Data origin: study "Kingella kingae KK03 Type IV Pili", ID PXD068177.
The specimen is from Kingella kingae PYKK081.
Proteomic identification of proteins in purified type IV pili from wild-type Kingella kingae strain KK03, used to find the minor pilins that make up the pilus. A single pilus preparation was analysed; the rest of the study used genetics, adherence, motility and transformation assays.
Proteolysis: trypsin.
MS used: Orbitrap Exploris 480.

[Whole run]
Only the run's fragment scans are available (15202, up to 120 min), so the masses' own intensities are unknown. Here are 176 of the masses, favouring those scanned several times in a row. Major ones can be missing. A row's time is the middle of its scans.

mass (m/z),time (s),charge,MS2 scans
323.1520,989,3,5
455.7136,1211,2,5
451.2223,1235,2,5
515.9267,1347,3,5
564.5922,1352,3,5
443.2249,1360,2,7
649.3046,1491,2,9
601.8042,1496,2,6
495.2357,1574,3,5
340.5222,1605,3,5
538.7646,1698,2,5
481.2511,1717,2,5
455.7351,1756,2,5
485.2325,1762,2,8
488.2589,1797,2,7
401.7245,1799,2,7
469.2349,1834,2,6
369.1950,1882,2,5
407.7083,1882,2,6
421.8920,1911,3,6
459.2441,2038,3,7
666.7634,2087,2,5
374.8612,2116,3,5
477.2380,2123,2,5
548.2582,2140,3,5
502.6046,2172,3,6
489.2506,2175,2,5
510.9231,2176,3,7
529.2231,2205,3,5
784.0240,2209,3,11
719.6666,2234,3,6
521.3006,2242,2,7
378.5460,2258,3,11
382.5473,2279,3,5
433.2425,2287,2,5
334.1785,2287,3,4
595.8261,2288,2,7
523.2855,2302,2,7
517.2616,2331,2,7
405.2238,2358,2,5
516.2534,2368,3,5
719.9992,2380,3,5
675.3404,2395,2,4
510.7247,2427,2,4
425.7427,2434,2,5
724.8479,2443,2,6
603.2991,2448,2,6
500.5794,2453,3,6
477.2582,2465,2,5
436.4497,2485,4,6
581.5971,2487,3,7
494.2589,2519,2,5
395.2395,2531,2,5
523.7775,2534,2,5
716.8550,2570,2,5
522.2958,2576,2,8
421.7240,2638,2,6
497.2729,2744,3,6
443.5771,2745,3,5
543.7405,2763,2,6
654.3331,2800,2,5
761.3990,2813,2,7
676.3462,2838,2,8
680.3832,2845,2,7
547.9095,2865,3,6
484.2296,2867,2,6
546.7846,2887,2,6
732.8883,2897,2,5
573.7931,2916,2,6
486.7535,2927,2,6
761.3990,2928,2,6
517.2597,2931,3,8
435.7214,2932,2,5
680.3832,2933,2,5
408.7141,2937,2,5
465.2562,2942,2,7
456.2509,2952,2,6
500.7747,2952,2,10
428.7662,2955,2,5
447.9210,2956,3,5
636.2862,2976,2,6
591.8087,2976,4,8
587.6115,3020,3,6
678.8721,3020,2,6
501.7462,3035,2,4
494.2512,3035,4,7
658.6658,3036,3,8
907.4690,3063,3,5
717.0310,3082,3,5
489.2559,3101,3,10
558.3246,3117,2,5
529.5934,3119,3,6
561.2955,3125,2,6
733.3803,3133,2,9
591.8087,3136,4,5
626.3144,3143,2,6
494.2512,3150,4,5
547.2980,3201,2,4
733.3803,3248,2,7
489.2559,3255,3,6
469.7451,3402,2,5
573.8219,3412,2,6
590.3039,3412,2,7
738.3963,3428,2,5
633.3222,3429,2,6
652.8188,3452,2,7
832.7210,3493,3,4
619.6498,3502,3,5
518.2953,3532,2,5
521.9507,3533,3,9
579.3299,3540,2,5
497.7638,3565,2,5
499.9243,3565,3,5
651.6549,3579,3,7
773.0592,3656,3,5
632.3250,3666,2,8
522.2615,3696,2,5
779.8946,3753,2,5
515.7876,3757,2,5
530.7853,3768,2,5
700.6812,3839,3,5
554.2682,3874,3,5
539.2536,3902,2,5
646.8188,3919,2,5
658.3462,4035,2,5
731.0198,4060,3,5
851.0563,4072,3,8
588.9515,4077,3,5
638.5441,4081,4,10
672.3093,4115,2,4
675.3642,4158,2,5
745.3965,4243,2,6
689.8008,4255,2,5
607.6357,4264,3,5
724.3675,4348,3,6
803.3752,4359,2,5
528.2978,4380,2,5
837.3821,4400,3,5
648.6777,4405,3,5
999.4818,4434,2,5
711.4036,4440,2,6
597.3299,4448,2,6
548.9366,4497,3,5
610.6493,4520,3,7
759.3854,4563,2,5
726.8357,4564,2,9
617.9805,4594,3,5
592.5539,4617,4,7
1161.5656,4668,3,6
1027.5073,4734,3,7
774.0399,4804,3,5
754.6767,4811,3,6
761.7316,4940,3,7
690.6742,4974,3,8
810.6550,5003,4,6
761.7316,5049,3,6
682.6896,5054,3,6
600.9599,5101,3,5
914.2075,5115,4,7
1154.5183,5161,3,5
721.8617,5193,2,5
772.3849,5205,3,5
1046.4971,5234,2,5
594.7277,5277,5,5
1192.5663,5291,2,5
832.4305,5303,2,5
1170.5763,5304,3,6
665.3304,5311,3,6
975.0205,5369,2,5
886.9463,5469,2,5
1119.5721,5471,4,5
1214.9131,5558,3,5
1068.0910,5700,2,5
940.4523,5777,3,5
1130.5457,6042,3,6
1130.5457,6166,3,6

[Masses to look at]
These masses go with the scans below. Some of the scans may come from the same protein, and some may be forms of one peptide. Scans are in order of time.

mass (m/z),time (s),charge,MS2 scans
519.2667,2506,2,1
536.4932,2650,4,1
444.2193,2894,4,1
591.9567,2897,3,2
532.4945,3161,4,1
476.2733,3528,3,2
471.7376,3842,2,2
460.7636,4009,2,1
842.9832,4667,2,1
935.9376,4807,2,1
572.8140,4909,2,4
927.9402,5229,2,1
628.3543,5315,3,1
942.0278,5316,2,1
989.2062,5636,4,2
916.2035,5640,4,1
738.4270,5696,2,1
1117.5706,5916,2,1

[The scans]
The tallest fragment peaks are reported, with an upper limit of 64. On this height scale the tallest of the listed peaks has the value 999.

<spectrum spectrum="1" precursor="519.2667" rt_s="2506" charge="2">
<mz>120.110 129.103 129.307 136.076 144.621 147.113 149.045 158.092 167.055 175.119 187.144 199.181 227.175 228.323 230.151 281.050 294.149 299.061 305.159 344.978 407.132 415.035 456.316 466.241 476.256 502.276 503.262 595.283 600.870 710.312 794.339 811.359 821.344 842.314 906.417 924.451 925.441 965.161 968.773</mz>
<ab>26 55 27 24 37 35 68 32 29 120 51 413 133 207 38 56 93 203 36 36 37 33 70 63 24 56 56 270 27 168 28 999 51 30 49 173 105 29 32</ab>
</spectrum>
Matched peaks: 136.076: imm. Y; 158.092: y1-NH3; 175.119: y1; 199.181: a2; 227.175: b2; 466.241: y3; 595.283: y4; 710.312: y5; 794.339: y6-NH3; 811.359: y6; 924.451: y7
Peptide matches:
#1 ILTDEQYR (99%)
From: Multifunctional fusion protein (msrAB, A0AAX2IZY8)

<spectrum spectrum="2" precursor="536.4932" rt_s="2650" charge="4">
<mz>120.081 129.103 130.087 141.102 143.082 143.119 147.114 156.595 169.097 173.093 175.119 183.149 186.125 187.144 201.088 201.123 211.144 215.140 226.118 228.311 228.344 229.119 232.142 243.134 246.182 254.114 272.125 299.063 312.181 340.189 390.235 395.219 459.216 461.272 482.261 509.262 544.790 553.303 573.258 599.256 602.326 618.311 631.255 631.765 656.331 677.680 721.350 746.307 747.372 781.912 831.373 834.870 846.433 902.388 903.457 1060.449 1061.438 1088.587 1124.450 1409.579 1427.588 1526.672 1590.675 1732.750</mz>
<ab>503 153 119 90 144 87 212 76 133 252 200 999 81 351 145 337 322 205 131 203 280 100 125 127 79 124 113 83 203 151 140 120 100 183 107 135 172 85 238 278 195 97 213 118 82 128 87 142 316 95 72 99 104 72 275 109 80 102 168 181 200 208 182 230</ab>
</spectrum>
Matched peaks: 120.081: imm. F; 156.595: y2++; 175.119: y1; 183.149: a2; 211.144: b2; 254.114: int. EAA-H2O; 272.125: int. EAA; 312.181: y2; 340.189: b3; 395.219: y3-CH4SO; 459.216: y3; 482.261: b5; 509.262: y4-CH4SO; 553.303: b6; 573.258: y4; 599.256: y10-CH4SO++; 631.255: y10++; 656.331: y5-CH4SO; 746.307: y12++; 831.373: y14++; 902.388: y16++; 1060.449: y9-CH4SO; 1124.450: y9; 1526.672: y13-CH4SO; 1590.675: y13; 1732.750: y15
Peptide matches:
#1 PIEAAAVTEHDDSSFNM(+15.99)HR (99%)
From: Multifunctional fusion protein (msrAB, A0AAX2IZY8)

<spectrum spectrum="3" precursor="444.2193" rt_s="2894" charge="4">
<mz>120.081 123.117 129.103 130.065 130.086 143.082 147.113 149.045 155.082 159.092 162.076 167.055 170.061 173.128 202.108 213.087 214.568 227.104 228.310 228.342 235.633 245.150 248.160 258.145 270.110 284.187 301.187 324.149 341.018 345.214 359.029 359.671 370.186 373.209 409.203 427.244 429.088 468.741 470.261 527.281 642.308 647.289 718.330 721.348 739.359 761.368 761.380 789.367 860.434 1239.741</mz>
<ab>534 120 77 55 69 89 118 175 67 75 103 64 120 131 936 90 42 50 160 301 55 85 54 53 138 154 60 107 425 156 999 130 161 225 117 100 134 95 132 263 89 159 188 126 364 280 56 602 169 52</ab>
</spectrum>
Matched peaks: 120.081: imm. F; 129.103: y1-H2O; 130.086: y1-NH3; 143.082: b2; 147.113: y1; 235.633: y4++; 258.145: y2-H2O; 270.110: int. PDG; 370.186: y7++; 373.209: y3; 470.261: y4; 527.281: y5; 642.308: y6; 721.348: y7-H2O; 739.359: y7; 761.368: a8; 789.367: b8
Peptide matches:
#1 AADSHLGHVFPDGPPEK (99%)
From: Multifunctional fusion protein (msrAB, A0AAX2IZY8)

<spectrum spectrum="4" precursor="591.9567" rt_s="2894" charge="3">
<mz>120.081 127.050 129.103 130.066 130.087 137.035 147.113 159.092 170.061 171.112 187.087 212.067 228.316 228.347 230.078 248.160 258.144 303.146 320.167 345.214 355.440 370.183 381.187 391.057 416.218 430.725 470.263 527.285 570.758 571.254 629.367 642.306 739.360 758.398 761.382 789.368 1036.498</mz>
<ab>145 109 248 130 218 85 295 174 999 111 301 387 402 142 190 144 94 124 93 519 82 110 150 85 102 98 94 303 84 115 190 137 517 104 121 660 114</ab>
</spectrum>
The same neutral mass as scan 3, at another charge and at about the same time. Shared peaks include that scan's b8, y1, y4, y5, y6, y7 and y7++.
Matched peaks: 120.081: imm. F; 129.103: y1-H2O; 130.066: y2-NH3++; 130.087: y1-NH3; 147.113: y1; 258.144: y2-H2O; 370.183: y7++; 470.263: y4; 527.285: y5; 642.306: y6; 739.360: y7; 789.368: b8
Peptide matches:
#1 AADSHLGHVFPDGPPEK (90%)
From: Multifunctional fusion protein (msrAB, A0AAX2IZY8)

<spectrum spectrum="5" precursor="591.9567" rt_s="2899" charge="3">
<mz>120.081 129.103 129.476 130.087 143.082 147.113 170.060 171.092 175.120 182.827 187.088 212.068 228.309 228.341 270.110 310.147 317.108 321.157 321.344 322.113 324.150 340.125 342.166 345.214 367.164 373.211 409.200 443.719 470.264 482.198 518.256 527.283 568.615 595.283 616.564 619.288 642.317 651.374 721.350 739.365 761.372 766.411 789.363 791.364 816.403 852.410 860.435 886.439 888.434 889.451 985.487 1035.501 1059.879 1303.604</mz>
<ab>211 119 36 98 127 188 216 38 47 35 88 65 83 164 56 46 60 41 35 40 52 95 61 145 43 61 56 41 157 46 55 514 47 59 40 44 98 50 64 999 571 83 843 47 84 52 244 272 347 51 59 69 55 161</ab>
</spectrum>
Same precursor as scan 4 and at about the same time. Shared peaks include scan 4's b8, y1, y4, y5, y6 and y7.
Matched peaks: 120.081: imm. F; 129.103: y1-H2O; 130.087: y1-NH3; 143.082: b2; 147.113: y1; 270.110: int. PDG; 322.113: int. DSH-H2O; 340.125: int. DSH; 367.164: int. PDGP; 373.211: y3; 443.719: y8++; 470.264: y4; 482.198: b5; 518.256: b10++; 527.283: y5; 595.283: b6; 642.317: y6; 721.350: y7-H2O; 739.365: y7; 761.372: a8; 789.363: b8; 816.403: y15++; 860.435: a9; 886.439: y8; 888.434: b9; 985.487: y9; 1035.501: b10
Peptide matches:
#1 AADSHLGHVFPDGPPEK (99%)
From: Multifunctional fusion protein (msrAB, A0AAX2IZY8)

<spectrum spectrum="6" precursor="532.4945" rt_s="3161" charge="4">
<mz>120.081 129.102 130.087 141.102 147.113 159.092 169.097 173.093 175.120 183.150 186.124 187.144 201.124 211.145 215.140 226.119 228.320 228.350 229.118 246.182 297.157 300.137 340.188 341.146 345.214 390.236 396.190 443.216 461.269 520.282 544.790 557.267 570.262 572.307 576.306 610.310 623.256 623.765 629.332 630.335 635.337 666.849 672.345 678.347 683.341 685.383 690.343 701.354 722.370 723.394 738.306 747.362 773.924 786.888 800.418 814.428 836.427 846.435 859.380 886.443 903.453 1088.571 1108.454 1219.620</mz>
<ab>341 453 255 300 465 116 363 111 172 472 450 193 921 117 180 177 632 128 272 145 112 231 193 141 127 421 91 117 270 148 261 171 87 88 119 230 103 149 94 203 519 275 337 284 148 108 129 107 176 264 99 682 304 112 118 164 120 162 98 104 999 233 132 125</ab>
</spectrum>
Relative to scan 2, the neutral mass is about 15.99 Da lighter. Shared peaks include that scan's b2, b3 and y1. Moved by the same mass, divided by the ion's charge: that scan's y3 to 443.216, y4 to 557.267, y9 to 1108.454, y10++ to 623.256, y12++ to 738.306.
Matched peaks: 120.081: imm. F; 175.120: y1; 183.150: a2; 211.145: b2; 340.188: b3; 396.190: y6++; 443.216: y3; 557.267: y4; 623.256: y10++; 738.306: y12++; 1108.454: y9
Peptide matches:
#1 PIEAAAVTEHDDSSFNMHR (90%)
From: Multifunctional fusion protein (msrAB, A0AAX2IZY8)

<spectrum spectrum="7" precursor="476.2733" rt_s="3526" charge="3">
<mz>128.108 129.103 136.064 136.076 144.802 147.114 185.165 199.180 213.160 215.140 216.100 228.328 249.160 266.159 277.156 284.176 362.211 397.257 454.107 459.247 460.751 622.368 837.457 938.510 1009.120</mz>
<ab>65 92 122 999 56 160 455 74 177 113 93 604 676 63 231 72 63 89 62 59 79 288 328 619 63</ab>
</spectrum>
Matched peaks: 129.103: y1-H2O; 136.076: imm. Y; 147.114: y1; 185.165: int. LV-CO; 213.160: int. LV; 216.100: int. TGG; 249.160: a2; 277.156: b2; 284.176: y2; 362.211: y6++; 397.257: y3; 460.751: y9-H2O++; 622.368: y5; 837.457: y8; 938.510: y9
Peptide matches:
#1 YILVTGGTPQLHK (99%)
From: Roadblock/LC7 domain (NCTC10529_00272, A0AAX2J0M4)

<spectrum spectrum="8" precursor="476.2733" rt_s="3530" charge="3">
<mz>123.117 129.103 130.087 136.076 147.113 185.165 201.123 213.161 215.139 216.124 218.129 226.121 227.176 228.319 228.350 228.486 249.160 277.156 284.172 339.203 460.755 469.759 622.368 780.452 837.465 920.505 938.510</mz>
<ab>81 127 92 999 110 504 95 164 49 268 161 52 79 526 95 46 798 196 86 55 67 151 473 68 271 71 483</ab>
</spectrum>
Same precursor as scan 7 and at about the same time. Recurring here: that scan's b2, y1, y2, y5, y8 and y9.
Matched peaks: 129.103: y1-H2O; 130.087: y1-NH3; 136.076: imm. Y; 147.113: y1; 185.165: int. LV-CO; 201.123: int. VT; 213.161: int. LV; 226.121: int. PQ; 227.176: int. IL; 249.160: a2; 277.156: b2; 284.172: y2; 339.203: int. PQL; 460.755: y9-H2O++; 469.759: y9++; 622.368: y5; 837.465: y8; 920.505: y9-H2O; 938.510: y9
Peptide matches:
#1 YILVTGGTPQLHK (99%)
From: Roadblock/LC7 domain (NCTC10529_00272, A0AAX2J0M4)

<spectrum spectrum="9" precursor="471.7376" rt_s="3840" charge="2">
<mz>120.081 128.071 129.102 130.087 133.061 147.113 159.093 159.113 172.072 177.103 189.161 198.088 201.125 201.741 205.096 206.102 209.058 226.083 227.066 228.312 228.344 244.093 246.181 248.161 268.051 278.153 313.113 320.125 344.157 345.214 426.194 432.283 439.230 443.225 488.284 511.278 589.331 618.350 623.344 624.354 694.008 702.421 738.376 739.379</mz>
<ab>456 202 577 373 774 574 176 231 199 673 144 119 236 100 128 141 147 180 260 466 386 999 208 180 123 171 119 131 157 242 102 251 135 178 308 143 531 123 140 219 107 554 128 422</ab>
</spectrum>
Matched peaks: 120.081: imm. F; 177.103: a2; 205.096: b2; 320.125: b3; 439.230: y3; 443.225: y7++; 623.344: y5; 738.376: y6
Peptide matches:
#1 GFDLATYR (95%)
From: Multifunctional fusion protein (msrAB, A0AAX2IZY8)

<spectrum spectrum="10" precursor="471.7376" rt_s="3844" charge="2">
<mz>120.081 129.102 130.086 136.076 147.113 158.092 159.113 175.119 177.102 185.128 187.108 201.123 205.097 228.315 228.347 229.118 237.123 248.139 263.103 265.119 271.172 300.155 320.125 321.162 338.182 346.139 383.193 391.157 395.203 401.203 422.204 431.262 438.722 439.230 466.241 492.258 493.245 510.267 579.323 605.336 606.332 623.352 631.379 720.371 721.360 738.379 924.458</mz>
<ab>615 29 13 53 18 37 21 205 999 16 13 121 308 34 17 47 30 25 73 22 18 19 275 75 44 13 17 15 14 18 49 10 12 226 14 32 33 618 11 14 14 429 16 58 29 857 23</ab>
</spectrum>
The same precursor as scan 9 and at about the same time. Shared peaks include that scan's b2, b3, y3, y5 and y6.
Matched peaks: 120.081: imm. F; 136.076: imm. Y; 158.092: y1-NH3; 175.119: y1; 177.102: a2; 185.128: int. LA; 201.123: int. DL-CO; 205.097: b2; 229.118: int. DL; 237.123: int. TY-CO; 263.103: int. FD; 265.119: int. TY; 300.155: int. DLA; 320.125: b3; 338.182: y2; 401.203: int. DLAT; 422.204: y3-NH3; 439.230: y3; 492.258: y4-H2O; 493.245: y4-NH3; 510.267: y4; 605.336: y5-H2O; 623.352: y5; 720.371: y6-H2O; 738.379: y6
Peptide matches:
#1 GFDLATYR (99%)
From: Multifunctional fusion protein (msrAB, A0AAX2IZY8)

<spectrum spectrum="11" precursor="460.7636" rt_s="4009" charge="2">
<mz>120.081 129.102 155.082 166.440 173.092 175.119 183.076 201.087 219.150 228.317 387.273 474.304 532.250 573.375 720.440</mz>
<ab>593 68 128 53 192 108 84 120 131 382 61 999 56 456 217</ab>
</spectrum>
Matched peaks: 120.081: imm. F; 173.092: a2; 175.119: y1; 183.076: b2-H2O; 201.087: b2; 387.273: y3; 474.304: y4; 573.375: y5; 720.440: y6
Peptide matches:
#1 EAFVSLVR (99%)
From: Roadblock/LC7 domain (NCTC10529_00272, A0AAX2J0M4)

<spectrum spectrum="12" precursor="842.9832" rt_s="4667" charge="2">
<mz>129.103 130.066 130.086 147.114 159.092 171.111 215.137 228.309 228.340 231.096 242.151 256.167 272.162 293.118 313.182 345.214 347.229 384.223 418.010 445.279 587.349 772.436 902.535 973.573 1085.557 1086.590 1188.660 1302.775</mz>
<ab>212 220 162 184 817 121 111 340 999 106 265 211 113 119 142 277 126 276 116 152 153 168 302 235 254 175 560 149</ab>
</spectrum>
Matched peaks: 129.103: y1-H2O; 130.086: y1-NH3; 147.114: y1; 242.151: int. AGL; 256.167: b3; 272.162: int. TAV; 347.229: y3; 384.223: b4; 902.535: y9; 973.573: y10; 1188.660: y12
Peptide matches:
#1 AALQLSQAGLNTAVLSK (90%)
From: Succinate dehydrogenase flavoprotein subunit (sdhA, A0AAX2J4I0)

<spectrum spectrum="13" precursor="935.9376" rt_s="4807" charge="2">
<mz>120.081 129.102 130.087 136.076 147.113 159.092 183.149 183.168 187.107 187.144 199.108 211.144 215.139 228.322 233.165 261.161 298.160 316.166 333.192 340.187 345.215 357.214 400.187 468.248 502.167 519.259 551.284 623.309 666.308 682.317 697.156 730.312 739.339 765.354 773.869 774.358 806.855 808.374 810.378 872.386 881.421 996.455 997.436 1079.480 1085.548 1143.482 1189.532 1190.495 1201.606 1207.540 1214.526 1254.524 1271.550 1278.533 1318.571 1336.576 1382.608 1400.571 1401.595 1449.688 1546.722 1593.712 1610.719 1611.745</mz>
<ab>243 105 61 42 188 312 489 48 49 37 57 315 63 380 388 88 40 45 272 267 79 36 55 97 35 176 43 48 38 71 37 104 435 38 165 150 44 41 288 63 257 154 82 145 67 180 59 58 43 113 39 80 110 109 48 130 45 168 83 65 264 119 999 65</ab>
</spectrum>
Matched peaks: 120.081: imm. F; 129.102: y1-H2O; 130.087: y1-NH3; 136.076: imm. Y; 147.113: y1; 159.092: imm. W; 183.149: int. IP-CO; 211.144: int. IP; 233.165: a2; 261.161: b2; 316.166: y2-NH3; 333.192: y2; 340.187: int. PLE; 468.248: int. PLEQ; 519.259: y4; 682.317: y5; 730.312: int. PLEQM(+15.99)D; 739.339: y6; 810.378: y7; 881.421: y8; 996.455: y9; 1079.480: y10-CH4SO; 1143.482: y10; 1189.532: b11; 1207.540: y11-CH4SO; 1254.524: y11-NH3; 1271.550: y11; 1336.576: y12-CH4SO; 1400.571: y12; 1546.722: y14-CH4SO; 1593.712: y14-NH3; 1610.719: y14
Peptide matches:
#1 FIPLEQM(+15.99)DAAGYGEWK (99%)
From: Multifunctional fusion protein (msrAB, A0AAX2IZY8)

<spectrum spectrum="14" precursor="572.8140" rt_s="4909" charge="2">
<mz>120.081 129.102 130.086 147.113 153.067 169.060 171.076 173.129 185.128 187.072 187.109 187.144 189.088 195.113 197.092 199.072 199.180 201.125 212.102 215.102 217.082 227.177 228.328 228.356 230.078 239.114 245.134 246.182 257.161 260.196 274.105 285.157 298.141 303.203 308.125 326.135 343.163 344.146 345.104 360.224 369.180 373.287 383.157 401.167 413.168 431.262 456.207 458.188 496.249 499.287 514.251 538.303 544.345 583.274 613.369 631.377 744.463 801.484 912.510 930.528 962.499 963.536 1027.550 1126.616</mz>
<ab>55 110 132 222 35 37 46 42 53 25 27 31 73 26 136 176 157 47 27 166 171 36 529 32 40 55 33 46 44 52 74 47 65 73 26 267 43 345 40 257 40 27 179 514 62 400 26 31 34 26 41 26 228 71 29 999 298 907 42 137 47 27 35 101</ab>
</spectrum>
Matched peaks: none made
Peptide matches: not identified

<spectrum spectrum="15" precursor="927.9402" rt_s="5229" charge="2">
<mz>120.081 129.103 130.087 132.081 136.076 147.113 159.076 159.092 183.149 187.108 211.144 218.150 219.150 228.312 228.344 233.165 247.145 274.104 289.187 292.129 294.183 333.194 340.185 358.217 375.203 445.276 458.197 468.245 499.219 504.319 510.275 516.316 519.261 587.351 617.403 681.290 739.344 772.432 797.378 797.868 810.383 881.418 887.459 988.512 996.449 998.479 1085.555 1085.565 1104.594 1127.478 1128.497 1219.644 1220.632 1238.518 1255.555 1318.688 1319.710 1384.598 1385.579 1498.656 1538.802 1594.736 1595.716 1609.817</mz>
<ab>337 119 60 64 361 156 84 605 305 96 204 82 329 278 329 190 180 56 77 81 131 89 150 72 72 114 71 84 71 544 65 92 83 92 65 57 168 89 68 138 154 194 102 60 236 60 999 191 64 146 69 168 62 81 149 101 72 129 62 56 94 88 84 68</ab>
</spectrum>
Relative to scan 13, the neutral mass is about 15.99 Da lighter. Shared peaks include that scan's y1, y2, y4, y6, y7, y8 and y9. Shifted by that mass: scan 13's y10 to 1127.478, y11 to 1255.555, y12 to 1384.598, y14 to 1594.736.
Matched peaks: 120.081: imm. F; 129.103: y1-H2O; 130.087: y1-NH3; 136.076: imm. Y; 147.113: y1; 159.092: imm. W; 233.165: a2; 292.129: int. AGY; 333.194: y2; 358.217: b3; 468.245: int. PLEQ; 519.261: y4; 739.344: y6; 797.868: y14++; 810.383: y7; 881.418: y8; 996.449: y9; 1127.478: y10; 1238.518: y11-NH3; 1255.555: y11; 1384.598: y12; 1594.736: y14
Peptide matches:
#1 FIPLEQMDAAGYGEWK (99%)
From: Multifunctional fusion protein (msrAB, A0AAX2IZY8)
Further peaks fit a co-eluting peptide: FVAGYVDSANNTLPIFK, charge 2, m/z 928.48; its peaks: 247.145: b2; 294.183: y2; 375.203: b4; 504.319: y4; 617.403: y5; 1219.644: y11; 1538.802: y14

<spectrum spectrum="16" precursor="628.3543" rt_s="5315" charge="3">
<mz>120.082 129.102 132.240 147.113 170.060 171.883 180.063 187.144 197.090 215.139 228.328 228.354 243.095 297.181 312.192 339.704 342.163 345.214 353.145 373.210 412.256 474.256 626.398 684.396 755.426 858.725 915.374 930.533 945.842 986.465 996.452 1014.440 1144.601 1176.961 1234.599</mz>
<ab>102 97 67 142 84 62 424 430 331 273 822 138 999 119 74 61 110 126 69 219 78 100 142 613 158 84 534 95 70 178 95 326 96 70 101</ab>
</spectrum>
Matched peaks: 129.102: y1-H2O; 147.113: y1; 187.144: a2; 215.139: b2; 312.192: int. PIT; 373.210: y3; 412.256: int. LLAN; 474.256: y4; 626.398: b6; 684.396: y6; 755.426: y7; 1144.601: y12
Peptide matches:
#1 TLLANILSAGSSAPITPEK (90%)
From: Roadblock/LC7 domain (NCTC10529_00272, A0AAX2J0M4)

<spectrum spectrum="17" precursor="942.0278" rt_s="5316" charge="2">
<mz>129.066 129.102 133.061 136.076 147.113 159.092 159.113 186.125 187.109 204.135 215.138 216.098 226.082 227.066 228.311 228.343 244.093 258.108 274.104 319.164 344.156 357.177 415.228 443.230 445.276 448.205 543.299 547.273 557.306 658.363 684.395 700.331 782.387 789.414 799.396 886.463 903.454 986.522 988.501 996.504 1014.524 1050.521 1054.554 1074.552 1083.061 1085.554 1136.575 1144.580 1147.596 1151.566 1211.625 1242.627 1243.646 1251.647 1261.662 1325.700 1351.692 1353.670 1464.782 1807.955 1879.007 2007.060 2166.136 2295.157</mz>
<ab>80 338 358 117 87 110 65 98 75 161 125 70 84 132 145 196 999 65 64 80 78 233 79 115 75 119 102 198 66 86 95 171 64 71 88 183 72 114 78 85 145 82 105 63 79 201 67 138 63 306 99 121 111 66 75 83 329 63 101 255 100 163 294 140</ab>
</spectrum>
The same neutral mass as scan 16, at another charge and at about the same time. Recurring here: that scan's b2, y1, y6 and y12.
Matched peaks: 129.102: y1-H2O; 147.113: y1; 215.138: b2; 684.395: y6; 986.522: y10; 1144.580: y12
Peptide matches:
#1 TLLANILSAGSSAPITPEK (90%)
From: Roadblock/LC7 domain (NCTC10529_00272, A0AAX2J0M4)

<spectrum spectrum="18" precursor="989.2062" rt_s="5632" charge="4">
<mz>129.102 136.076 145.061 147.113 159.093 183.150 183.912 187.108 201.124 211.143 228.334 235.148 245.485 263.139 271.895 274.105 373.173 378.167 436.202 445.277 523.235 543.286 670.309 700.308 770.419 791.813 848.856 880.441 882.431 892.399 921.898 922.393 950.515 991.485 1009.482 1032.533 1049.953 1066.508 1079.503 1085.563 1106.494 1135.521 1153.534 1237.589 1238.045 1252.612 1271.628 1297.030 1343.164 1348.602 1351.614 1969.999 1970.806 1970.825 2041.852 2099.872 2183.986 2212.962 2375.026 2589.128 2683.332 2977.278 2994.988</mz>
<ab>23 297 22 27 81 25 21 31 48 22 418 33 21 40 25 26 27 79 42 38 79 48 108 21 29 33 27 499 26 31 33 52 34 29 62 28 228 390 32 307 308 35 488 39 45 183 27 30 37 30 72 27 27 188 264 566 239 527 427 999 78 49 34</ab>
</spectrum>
Matched peaks: 129.102: y1-H2O; 136.076: imm. Y; 145.061: int. SG; 147.113: y1; 183.150: int. PL-CO; 187.108: int. VS; 211.143: int. PL; 263.139: int. YV; 274.105: int. SGE; 373.173: int. VSGE; 378.167: int. YVD; 436.202: y4; 523.235: y5; 670.309: y6; 700.308: b18+++; 791.813: b13++; 880.441: y8; 921.898: b15++; 922.393: b15++ M+1; 991.485: y9-H2O; 1009.482: y9; 1049.953: b18++; 1066.508: y10; 1106.494: b19++; 1135.521: y11-H2O; 1153.534: y11; 1252.612: y12; 1351.614: b23++; 1970.825: b16; 2041.852: b17; 2375.026: b20; 2589.128: b22
Peptide matches:
#1 SDTEYAFSHEYDHLFQAGIYVDIVSGEPLFSSSDK (99%)
From: Multifunctional fusion protein (msrAB, A0AAX2IZY8)

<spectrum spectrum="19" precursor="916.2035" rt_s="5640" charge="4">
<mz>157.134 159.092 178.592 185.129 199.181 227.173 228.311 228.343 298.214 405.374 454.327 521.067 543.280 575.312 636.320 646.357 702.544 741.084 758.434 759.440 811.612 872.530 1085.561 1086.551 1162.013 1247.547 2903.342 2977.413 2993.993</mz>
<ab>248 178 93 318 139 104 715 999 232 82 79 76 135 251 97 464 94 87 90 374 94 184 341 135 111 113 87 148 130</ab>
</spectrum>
Matched peaks: 157.134: a2; 185.129: b2; 298.214: b3; 575.312: y5; 646.357: y6; 759.440: y7; 872.530: y8; 2903.342: b26
Peptide matches:
#1 ALLIDQDGFYFANSNFHHEAAEEVAILASEAIR (60%)
#2 none of these (40%)
From: Roadblock/LC7 domain (NCTC10529_00272, A0AAX2J0M4), if the peptide is right

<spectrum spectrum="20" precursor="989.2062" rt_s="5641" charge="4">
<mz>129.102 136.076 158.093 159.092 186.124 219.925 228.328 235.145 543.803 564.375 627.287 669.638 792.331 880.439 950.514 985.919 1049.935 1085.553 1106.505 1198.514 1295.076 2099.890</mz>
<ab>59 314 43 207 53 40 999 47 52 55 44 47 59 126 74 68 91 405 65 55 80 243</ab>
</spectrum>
The same precursor as scan 18 and at about the same time. Shared peaks include scan 18's b18++, b19++ and y8.
Matched peaks: 129.102: y1-H2O; 136.076: imm. Y; 880.439: y8; 985.919: b16++; 1049.935: b18++; 1106.505: b19++; 1295.076: b22++
Peptide matches:
#1 SDTEYAFSHEYDHLFQAGIYVDIVSGEPLFSSSDK (60%)
#2 none of these (40%)
From: Multifunctional fusion protein (msrAB, A0AAX2IZY8), if the peptide is right

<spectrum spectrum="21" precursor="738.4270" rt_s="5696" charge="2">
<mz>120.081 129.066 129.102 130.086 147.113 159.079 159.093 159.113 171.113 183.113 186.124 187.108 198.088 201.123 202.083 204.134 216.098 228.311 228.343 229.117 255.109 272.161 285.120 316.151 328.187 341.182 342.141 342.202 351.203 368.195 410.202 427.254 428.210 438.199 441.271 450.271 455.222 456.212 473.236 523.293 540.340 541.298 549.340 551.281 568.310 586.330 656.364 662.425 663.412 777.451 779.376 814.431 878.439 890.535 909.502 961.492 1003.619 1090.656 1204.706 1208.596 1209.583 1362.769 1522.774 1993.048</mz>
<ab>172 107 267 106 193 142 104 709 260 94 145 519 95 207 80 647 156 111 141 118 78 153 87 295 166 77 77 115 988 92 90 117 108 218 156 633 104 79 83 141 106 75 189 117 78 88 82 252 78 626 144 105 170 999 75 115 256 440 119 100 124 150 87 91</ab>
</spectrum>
Matched peaks: 120.081: imm. F; 129.102: y1-H2O; 130.086: y1-NH3; 147.113: y1; 171.113: b2; 183.113: int. SL-H2O; 186.124: y2-H2O; 187.108: y2-NH3; 198.088: int. TN-H2O; 201.123: int. SL; 202.083: int. NS; 204.134: y2; 216.098: int. TN; 229.117: int. LD; 272.161: b3; 328.187: int. DLV; 342.202: int. LLD; 351.203: y3; 368.195: b4-H2O; 427.254: int. DLVV; 441.271: int. LDLV; 450.271: y4; 455.222: b5-H2O; 456.212: b5-NH3; 473.236: b5; 549.340: y5; 568.310: b6-H2O; 662.425: y6; 777.451: y7; 814.431: b8; 890.535: y8; 909.502: b9-H2O; 1003.619: y9; 1090.656: y10; 1204.706: y11; 1362.769: y13
Peptide matches:
#1 LGTNSLLDLVVFGK (99%)
From: Succinate dehydrogenase flavoprotein subunit (sdhA, A0AAX2J4I0)

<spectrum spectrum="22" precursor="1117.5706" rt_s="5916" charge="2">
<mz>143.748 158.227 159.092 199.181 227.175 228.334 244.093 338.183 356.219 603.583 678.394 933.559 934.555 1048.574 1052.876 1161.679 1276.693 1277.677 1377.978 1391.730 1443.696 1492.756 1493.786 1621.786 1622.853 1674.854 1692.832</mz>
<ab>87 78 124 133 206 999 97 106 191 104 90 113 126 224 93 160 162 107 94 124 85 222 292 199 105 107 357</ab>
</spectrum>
Matched peaks: 159.092: imm. W; 199.181: a2; 227.175: b2; 338.183: y2; 356.219: b3; 678.394: y5; 933.559: y8; 934.555: y8 M+1; 1048.574: y9; 1161.679: y10; 1276.693: y11; 1391.730: y12; 1492.756: y13; 1621.786: y14; 1674.854: y15-H2O; 1692.832: y15
Peptide matches:
#1 LLEWAETDDLDAALNLLYR (99%)
From: Roadblock/LC7 domain (NCTC10529_00272, A0AAX2J0M4)

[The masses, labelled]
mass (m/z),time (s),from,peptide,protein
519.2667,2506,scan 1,ILTDEQYR,msrAB
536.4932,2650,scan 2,PIEAAAVTEHDDSSFNM(+15.99)HR,msrAB
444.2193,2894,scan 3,AADSHLGHVFPDGPPEK,msrAB
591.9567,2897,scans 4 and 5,AADSHLGHVFPDGPPEK,msrAB
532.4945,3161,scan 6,PIEAAAVTEHDDSSFNMHR,msrAB
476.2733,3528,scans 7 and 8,YILVTGGTPQLHK,Roadblock/LC7 domain (A0AAX2J0M4)
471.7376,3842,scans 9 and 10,GFDLATYR,msrAB
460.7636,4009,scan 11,EAFVSLVR,Roadblock/LC7 domain (A0AAX2J0M4)
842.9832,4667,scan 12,AALQLSQAGLNTAVLSK,sdhA
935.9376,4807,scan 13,FIPLEQM(+15.99)DAAGYGEWK,msrAB
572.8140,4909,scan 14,unknown,-
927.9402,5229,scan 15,FIPLEQMDAAGYGEWK,msrAB
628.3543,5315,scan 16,TLLANILSAGSSAPITPEK,Roadblock/LC7 domain (A0AAX2J0M4)
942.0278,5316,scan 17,TLLANILSAGSSAPITPEK,Roadblock/LC7 domain (A0AAX2J0M4)
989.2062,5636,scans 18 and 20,SDTEYAFSHEYDHLFQAGIYVDIVSGEPLFSSSDK,msrAB
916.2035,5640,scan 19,ALLIDQDGFYFANSNFHHEAAEEVAILASEAIR (uncertain),"Roadblock/LC7 domain (A0AAX2J0M4), if the peptide is right"
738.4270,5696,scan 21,LGTNSLLDLVVFGK,sdhA
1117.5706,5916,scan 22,LLEWAETDDLDAALNLLYR,Roadblock/LC7 domain (A0AAX2J0M4)

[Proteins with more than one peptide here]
- Scans 1, 2, 3, 4, 5, 6, 9, 10, 13, 15 and 18: 6 peptides of Multifunctional fusion protein (msrAB, A0AAX2IZY8). These scans cover residues 374-381, 391-398, 403-437, 450-468, 475-491 and 505-520 of its 524 residues. Scan 20 may belong here too.
- Scans 7, 8, 11, 16, 17 and 22: 4 peptides of Roadblock/LC7 domain (NCTC10529_00272, A0AAX2J0M4). These scans cover residues 34-71 and 183-203 of its 219 residues. Scan 19 may belong here too.
- Scans 12 and 21: 2 peptides of Succinate dehydrogenase flavoprotein subunit (sdhA, A0AAX2J4I0). These scans cover residues 22-38 and 399-412 of its 587 residues.